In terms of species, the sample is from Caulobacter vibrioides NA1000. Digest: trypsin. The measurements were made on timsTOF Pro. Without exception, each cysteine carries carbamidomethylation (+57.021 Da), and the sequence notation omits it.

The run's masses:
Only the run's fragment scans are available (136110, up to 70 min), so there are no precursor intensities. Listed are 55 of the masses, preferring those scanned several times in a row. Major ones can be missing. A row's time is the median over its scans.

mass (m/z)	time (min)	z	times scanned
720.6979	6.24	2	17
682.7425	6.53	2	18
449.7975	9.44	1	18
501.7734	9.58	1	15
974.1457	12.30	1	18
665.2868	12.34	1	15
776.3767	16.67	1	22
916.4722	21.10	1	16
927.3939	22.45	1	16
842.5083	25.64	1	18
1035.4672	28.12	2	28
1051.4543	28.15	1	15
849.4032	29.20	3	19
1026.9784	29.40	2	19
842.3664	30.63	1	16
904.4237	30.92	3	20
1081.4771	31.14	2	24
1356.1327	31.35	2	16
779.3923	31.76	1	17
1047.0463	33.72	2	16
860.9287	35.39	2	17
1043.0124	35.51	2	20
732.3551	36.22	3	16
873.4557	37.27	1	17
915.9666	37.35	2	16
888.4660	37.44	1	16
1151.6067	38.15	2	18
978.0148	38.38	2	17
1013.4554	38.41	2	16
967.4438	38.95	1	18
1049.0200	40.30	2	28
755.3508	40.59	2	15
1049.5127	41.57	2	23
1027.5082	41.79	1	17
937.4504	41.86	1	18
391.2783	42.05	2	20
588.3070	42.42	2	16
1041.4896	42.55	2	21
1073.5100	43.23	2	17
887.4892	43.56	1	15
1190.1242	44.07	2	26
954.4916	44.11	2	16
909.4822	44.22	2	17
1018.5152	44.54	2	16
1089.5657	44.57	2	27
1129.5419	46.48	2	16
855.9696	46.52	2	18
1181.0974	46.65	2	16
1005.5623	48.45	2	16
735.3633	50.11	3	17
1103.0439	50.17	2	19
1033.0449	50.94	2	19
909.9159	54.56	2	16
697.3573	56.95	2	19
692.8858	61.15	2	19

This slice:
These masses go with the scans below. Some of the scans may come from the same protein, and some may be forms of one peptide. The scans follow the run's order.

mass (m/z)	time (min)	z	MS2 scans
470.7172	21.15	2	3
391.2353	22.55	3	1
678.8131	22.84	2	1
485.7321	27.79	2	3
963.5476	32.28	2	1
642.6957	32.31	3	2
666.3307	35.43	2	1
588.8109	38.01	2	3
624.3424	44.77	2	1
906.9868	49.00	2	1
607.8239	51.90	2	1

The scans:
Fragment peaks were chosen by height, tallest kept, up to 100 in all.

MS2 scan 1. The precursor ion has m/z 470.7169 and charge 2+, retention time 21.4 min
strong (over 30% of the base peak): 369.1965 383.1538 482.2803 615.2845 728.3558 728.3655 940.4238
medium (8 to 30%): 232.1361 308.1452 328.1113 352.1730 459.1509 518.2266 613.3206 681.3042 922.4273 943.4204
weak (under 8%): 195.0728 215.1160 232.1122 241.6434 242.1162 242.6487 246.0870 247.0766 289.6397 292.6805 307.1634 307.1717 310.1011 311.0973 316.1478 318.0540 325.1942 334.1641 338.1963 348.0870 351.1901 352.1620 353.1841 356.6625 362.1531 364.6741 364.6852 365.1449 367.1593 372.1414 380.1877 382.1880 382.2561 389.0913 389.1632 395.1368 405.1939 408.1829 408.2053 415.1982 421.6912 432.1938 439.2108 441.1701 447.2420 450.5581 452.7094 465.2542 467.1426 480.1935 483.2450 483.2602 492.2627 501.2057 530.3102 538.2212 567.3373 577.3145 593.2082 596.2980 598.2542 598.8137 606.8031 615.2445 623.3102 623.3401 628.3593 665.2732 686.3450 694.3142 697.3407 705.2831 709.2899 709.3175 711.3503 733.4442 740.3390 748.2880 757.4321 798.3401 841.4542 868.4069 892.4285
Peaks accounted for: y3+ (369.20) | prec+ (940.42) | y4+ (482.28) | y5+ (613.32) | b3+ (328.11) | y3-NH3+ (352.17) | b4+ (459.15) | y2+ (232.14) | b6+ (709.29) | b3-H2O+ (310.10) | y6++ (364.67) | y4-NH3+ (465.25) | y5++ (307.16) | y7++ (415.20) | y5-NH3+ (596.30) | y4++ (241.64) | MLHG internal (439.21) | y2-NH3+ (215.12) | b2-H2O+ (195.07) | MLH internal (382.19)
Top hit: (-17.03)-QTDMLHGR
Probability correct: 0.99
Other possibilities: none close
From: Phenylalanine-4-hydroxylase (phhA, Q9A7V7)

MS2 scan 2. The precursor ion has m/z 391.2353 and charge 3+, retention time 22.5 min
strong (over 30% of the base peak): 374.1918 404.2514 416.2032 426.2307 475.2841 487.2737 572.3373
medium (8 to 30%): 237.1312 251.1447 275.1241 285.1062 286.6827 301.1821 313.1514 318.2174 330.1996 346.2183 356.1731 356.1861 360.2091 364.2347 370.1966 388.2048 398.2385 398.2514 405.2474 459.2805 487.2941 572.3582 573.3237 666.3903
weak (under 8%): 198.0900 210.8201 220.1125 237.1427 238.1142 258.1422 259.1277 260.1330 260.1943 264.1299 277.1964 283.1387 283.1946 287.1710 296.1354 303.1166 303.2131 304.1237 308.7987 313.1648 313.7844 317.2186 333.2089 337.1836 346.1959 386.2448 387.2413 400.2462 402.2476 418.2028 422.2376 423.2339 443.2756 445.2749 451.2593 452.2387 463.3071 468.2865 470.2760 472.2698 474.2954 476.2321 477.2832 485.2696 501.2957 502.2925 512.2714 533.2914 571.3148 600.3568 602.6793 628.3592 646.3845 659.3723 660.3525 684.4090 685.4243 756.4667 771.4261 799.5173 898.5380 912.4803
Peaks accounted for: b3+ (374.19) | y6+ (572.34) | y5+ (475.28) | b4+ (487.27) | y4+ (404.25) | PASGL internal (426.23) | HH internal (275.12) | b3-H2O+ (356.19) | y9-H2O++ (459.28) | PASG internal (313.15) | b2+ (237.13) | HLL internal (364.23) | HHL internal (388.20) | y3+ (317.22) | SGL internal (258.14) | y9++ (468.29) | y2+ (260.19) | y4-H2O+ (386.24) | a3+ (346.20) | b5+ (600.36) | y7+ (685.42)
Top hit: VHHLLPASGLK
Probability correct: 0.99
Other possibilities: none close
From: prephenate dehydratase (CCNA_03028, A0A0H3CAK0)

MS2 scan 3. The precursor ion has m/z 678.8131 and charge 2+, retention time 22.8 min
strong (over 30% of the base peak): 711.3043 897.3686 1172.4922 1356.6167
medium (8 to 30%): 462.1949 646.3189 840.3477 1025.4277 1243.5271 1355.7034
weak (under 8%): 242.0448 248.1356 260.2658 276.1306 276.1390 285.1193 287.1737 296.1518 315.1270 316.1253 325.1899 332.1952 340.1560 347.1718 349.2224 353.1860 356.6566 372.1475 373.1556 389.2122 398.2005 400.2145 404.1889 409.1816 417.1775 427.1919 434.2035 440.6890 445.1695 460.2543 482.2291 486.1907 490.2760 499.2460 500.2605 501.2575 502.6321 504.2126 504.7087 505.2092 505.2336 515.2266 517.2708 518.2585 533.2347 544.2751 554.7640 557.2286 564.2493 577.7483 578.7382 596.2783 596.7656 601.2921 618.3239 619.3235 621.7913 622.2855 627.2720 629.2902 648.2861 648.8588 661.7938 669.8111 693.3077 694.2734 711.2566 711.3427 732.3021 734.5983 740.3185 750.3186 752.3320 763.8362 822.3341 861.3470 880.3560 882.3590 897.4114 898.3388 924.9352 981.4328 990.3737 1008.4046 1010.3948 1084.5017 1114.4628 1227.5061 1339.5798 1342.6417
Peaks accounted for: y7+ (711.30) | y11+ (1172.49) | y9+ (897.37) | prec+ (1356.62) | y10+ (1025.43) | b6+ (646.32) | y12+ (1243.53) | FQGE internal (462.19) | y8+ (840.35) | b3+ (332.20) | b5+ (517.27) | y10-NH3+ (1008.40) | PGANSH internal (564.25) | y4+ (486.19) | y5+ (557.23) | y7-NH3+ (694.27) | a6+ (618.32) | b4+ (460.25) | y8-H2O+ (822.33) | QGE internal (315.13) | y2+ (285.12) | b6-NH3+ (629.29) | AFQ internal (347.17) | AFQG internal (404.19) | prec-H2O++ (669.81) | PGANS internal (427.19) | b12-H2O++ (596.28) | b12-NH3++ (596.77) | y3+ (372.15) | y10-H2O++ (504.21) | y10-NH3++ (504.71) | y11-H2O++ (577.75)
Top hit: IAFQGEPGANSHE
Probability correct: 0.99
Other possibilities: none close
From: prephenate dehydratase (CCNA_03028, A0A0H3CAK0)

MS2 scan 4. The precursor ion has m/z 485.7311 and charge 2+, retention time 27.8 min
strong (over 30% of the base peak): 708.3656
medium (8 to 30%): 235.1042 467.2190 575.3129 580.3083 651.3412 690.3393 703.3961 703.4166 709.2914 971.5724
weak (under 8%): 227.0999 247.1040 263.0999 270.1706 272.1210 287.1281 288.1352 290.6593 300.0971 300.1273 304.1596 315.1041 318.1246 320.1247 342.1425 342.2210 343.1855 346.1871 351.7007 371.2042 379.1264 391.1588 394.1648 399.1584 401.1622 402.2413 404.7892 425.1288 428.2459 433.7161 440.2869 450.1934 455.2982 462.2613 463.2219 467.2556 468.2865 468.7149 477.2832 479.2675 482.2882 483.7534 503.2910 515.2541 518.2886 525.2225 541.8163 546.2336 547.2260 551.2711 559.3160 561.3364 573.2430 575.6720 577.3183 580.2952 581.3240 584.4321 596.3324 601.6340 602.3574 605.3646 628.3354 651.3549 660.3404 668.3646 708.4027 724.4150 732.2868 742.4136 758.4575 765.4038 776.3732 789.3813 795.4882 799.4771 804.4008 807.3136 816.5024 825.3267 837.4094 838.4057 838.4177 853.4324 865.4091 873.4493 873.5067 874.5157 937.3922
Peaks accounted for: y6+ (708.37) | y6-H2O+ (690.34) | y4+ (580.31) | y5+ (651.34) | y3+ (467.22) | a2+ (235.10) | y7-NH3+ (838.41) | b3+ (320.12) | b2+ (263.10) | y3-NH3+ (450.19) | y7-H2O+ (837.41) | b4+ (391.16) | y2-NH3+ (287.13) | y2+ (304.16) | y4++ (290.66)
Top hit: DFGAIYER
Probability correct: 0.98
Other possibilities: none close
From: Phenylalanine-4-hydroxylase (phhA, Q9A7V7)

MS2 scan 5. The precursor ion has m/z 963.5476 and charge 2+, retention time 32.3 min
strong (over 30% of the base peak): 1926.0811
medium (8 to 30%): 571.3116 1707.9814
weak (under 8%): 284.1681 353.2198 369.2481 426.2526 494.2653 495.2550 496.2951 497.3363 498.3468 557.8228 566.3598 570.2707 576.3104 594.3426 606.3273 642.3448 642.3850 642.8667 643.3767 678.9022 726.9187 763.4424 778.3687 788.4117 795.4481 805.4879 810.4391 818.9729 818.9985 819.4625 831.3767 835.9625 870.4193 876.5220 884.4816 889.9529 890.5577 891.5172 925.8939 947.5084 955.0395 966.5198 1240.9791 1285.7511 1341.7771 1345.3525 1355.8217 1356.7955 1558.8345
Peaks accounted for: prec+ (1926.08) | y6+ (571.31) | b18+ (1707.98) | b4+ (369.25) | b17++ (818.97) | b15++ (726.92) | prec-NH3++ (955.04) | b11++ (557.82) | APAL internal (353.22) | b13++ (642.87) | b8+ (805.49) | b5+ (497.34) | y7+ (642.34) | y17++ (835.96)
Top hit: ALALKPNPTHAAVAPALAAE
Probability correct: 0.99
Other possibilities: none close
From: prephenate dehydratase (CCNA_03028, A0A0H3CAK0)

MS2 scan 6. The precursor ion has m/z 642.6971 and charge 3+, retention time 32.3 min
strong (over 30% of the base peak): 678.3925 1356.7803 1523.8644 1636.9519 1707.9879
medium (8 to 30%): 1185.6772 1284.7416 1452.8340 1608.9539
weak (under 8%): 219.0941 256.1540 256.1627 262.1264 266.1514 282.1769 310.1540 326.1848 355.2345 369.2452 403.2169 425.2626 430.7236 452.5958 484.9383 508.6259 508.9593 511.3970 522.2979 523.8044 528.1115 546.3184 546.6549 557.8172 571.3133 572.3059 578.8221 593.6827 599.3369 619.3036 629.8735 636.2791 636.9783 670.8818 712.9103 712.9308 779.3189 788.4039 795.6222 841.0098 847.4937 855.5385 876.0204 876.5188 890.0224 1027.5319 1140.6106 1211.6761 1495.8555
Same neutral mass as scan 5, at another charge and at about the same time. Recurring here: scan 5's b4+, b11++, b18+ and y6+.
Peaks accounted for: b16+ (1523.86) | b17+ (1636.95) | b18+ (1707.99) | b14++ (678.39) | b13+ (1284.74) | b15+ (1452.83) | a17+ (1608.95) | b12+ (1185.68) | b11++ (557.82) | b19++ (890.02) | b3+ (256.16) | y2+ (219.09) | y6+ (571.31) | y4+ (403.22) | b4+ (369.25) | b10++ (522.30)
Top hit: ALALKPNPTHAAVAPALAAE
Probability correct: 0.99
Other possibilities: none close
From: prephenate dehydratase (CCNA_03028, A0A0H3CAK0)

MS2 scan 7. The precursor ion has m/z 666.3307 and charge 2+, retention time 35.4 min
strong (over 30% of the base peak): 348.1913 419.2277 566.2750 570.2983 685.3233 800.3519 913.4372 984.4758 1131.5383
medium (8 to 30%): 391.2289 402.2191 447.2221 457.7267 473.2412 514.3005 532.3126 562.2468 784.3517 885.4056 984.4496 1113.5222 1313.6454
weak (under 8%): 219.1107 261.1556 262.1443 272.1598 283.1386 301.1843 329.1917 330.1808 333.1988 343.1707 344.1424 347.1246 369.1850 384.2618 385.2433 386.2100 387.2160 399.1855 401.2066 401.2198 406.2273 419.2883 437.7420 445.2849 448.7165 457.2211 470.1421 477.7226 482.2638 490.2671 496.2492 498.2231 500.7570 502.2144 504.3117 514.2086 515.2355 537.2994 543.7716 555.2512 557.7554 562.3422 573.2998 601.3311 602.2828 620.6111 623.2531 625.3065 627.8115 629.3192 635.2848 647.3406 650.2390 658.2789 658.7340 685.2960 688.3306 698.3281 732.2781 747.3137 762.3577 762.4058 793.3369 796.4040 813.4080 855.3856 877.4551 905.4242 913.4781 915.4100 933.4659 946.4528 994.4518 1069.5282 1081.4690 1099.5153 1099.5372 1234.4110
Peaks accounted for: y5+ (570.30) | y7+ (800.35) | y10++ (566.28) | y9+ (984.48) | y8+ (913.44) | y10+ (1131.54) | y6+ (685.32) | b4+ (419.23) | b3+ (348.19) | FALD internal (447.22) | b5+ (532.31) | y10-H2O+ (1113.52) | y4+ (473.24) | b5-H2O+ (514.30) | b4-H2O+ (401.22) | b6+ (647.34) | FA internal (219.11) | b6-H2O+ (629.32) | y8++ (457.22) | b3-H2O+ (330.18) | LDD internal (344.14) | b7+ (762.36) | y3-NH3+ (369.19) | y6++ (343.17) | y3+ (386.21) | b9+ (946.45) | y10-NH3++ (557.76)
Top hit: SIFALDDPSPNR
Probability correct: 0.99
Other possibilities: none close
From: Phenylalanine-4-hydroxylase (phhA, Q9A7V7)

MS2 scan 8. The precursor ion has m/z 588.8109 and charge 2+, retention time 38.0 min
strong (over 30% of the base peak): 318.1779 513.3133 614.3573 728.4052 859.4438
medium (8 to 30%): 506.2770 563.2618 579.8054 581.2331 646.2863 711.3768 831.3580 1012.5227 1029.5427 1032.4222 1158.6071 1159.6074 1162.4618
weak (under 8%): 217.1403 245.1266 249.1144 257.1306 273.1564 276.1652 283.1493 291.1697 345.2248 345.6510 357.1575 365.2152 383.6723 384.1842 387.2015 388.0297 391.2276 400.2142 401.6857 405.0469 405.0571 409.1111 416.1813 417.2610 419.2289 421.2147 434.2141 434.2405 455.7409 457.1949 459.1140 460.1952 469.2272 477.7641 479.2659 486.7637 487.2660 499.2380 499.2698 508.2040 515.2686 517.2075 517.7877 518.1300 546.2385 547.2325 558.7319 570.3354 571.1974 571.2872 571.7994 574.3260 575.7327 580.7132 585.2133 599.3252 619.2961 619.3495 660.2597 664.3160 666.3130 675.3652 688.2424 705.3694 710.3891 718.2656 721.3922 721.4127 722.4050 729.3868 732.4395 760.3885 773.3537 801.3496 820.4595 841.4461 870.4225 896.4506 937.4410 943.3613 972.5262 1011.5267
Peaks accounted for: y7+ (728.41) | y5+ (513.31) | y8+ (859.44) | y6+ (614.36) | b3+ (318.18) | y10-H2O++ (506.28) | y10+ (1029.54) | y7-NH3+ (711.38) | y10-NH3+ (1012.52) | prec-H2O++ (579.81) | b5+ (563.26) | y9+ (972.53) | y3+ (345.22) | y8-H2O+ (841.45) | y8-H2O++ (421.21) | y10-H2O+ (1011.53) | y7-H2O+ (710.39) | y9-H2O++ (477.76) | b6+ (664.32) | b5-NH3+ (546.24) | y9++ (486.76) | NTPA internal (384.18)
Top hit: FGLMNTPAGLR
Probability correct: 0.99
Other possibilities: none close
From: Phenylalanine-4-hydroxylase (phhA, Q9A7V7)

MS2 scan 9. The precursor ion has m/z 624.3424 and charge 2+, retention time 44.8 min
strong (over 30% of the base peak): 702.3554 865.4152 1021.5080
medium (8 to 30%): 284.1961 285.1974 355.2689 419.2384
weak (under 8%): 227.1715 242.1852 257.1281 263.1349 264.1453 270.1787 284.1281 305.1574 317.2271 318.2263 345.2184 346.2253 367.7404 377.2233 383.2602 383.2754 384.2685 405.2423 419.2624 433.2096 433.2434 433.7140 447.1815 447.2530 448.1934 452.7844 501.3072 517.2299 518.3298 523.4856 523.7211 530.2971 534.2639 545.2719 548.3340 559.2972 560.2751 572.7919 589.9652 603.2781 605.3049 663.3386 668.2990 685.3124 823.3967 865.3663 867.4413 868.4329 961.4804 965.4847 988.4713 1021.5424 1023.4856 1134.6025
Peaks accounted for: y6+ (702.36) | y7+ (865.42) | y9+ (1021.51) | y3+ (419.24) | a4+ (355.27) | b3+ (284.20) | y10+ (1134.60) | y5+ (605.30) | b4+ (383.26) | LGV internal (270.18) | LGVY internal (433.24) | y4+ (534.26) | y7++ (433.21) | b2+ (227.17) | y2-NH3+ (305.16)
Top hit: ILGVYPADPFR
Probability correct: 0.99
Other possibilities: none close
From: prephenate dehydratase (CCNA_03028, A0A0H3CAK0)

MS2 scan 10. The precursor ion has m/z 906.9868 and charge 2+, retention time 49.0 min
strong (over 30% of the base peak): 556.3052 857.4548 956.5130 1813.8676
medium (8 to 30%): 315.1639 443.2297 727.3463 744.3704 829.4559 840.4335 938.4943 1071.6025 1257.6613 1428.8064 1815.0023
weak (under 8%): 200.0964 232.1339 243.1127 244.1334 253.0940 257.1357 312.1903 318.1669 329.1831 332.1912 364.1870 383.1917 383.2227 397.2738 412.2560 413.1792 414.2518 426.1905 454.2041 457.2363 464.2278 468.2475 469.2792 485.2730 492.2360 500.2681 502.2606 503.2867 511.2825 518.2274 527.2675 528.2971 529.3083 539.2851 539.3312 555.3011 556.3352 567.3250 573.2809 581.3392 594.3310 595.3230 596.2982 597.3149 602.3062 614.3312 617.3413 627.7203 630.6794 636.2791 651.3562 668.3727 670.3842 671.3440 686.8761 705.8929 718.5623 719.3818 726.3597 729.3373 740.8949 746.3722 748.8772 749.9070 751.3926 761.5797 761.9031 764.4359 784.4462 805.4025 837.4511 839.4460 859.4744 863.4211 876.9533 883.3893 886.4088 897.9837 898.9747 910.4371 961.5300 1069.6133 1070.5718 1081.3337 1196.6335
Peaks accounted for: y9+ (956.51) | b9+ (857.45) | b6+ (556.31) | b8+ (744.37) | y12+ (1257.66) | a9+ (829.46) | y9-H2O+ (938.49) | b4+ (315.16) | b9-NH3+ (840.43) | b5+ (443.23) | b8-NH3+ (727.35) | b6-NH3+ (539.29) | y10+ (1069.61) | b9-H2O+ (839.45) | b7-NH3+ (596.30) | y14++ (749.91) | y7+ (746.37) | b7-H2O+ (595.32) | prec-H2O++ (897.98) | b5-NH3+ (426.19) | SIAG internal (329.18) | b3+ (244.13) | y6+ (617.34) | y14-H2O++ (740.89) | y8+ (859.47) | b8-H2O+ (726.36) | VAQL internal (412.26) | y5+ (503.29) | b12+ (1196.63)
Top hit: SGVAQLGMIPIENSIAGR
Probability correct: 0.99
Other possibilities: none close
From: prephenate dehydratase (CCNA_03028, A0A0H3CAK0)

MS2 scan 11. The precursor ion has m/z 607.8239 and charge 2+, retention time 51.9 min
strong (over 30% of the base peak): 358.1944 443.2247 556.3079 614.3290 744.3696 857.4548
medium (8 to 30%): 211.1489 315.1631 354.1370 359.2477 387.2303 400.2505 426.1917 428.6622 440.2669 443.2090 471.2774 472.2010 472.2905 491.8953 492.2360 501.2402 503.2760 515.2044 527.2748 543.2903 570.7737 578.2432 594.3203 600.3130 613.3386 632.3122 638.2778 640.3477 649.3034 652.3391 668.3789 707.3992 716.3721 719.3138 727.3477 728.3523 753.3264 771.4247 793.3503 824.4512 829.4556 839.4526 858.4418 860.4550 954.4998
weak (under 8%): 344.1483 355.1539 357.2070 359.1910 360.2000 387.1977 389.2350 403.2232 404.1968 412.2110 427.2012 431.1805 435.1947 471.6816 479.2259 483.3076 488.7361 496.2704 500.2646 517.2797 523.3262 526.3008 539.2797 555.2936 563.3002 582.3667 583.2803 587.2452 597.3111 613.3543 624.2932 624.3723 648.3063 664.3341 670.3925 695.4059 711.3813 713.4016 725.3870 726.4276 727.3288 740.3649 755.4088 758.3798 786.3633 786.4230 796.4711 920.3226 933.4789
Against scan 10, this peptide measures about 598.33 Da lighter. The peaks in common include that scan's b4+, b5+, b6+, b8+ and b9+. Shifted by that mass: scan 10's y9+ to 358.19 (y3+ here), y10+ to 471.28 (y4+ here).
Peaks accounted for: y3+ (358.19) | b8+ (744.37) | b9+ (857.45) | b6+ (556.31) | b5+ (443.22) | b10+ (954.50) | b8-NH3+ (727.35) | a8+ (716.37) | b5-NH3+ (426.19) | b9-H2O+ (839.45) | a9+ (829.46) | b4+ (315.16) | y4+ (471.28) | b7+ (613.34) | b6-NH3+ (539.28)
Top hit: SGVAQLGMIPIE
Probability correct: 0.99
Other possibilities: none close
From: prephenate dehydratase (CCNA_03028, A0A0H3CAK0)

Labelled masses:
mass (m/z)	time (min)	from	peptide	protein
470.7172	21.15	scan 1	(-17.03)-QTDMLHGR	phhA
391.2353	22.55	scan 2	VHHLLPASGLK	prephenate dehydratase (A0A0H3CAK0)
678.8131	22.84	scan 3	IAFQGEPGANSHE	prephenate dehydratase (A0A0H3CAK0)
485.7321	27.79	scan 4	DFGAIYER	phhA
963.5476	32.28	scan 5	ALALKPNPTHAAVAPALAAE	prephenate dehydratase (A0A0H3CAK0)
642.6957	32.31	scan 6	ALALKPNPTHAAVAPALAAE	prephenate dehydratase (A0A0H3CAK0)
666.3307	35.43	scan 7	SIFALDDPSPNR	phhA
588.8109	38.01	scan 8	FGLMNTPAGLR	phhA
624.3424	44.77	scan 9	ILGVYPADPFR	prephenate dehydratase (A0A0H3CAK0)
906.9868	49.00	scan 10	SGVAQLGMIPIENSIAGR	prephenate dehydratase (A0A0H3CAK0)
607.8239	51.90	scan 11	SGVAQLGMIPIE	prephenate dehydratase (A0A0H3CAK0)

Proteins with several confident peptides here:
- Scans 1, 4, 7 and 8: 4 peptides of Phenylalanine-4-hydroxylase (phhA, Q9A7V7). These scans cover residues 42-49, 176-186, 199-210 and 248-255 of its 294 residues.
- Scans 2, 3, 5, 6, 9, 10 and 11: 6 peptides of prephenate dehydratase (CCNA_03028, A0A0H3CAK0). These scans cover residues 7-19, 45-62, 66-76, 136-155 and 269-279 of its 283 residues.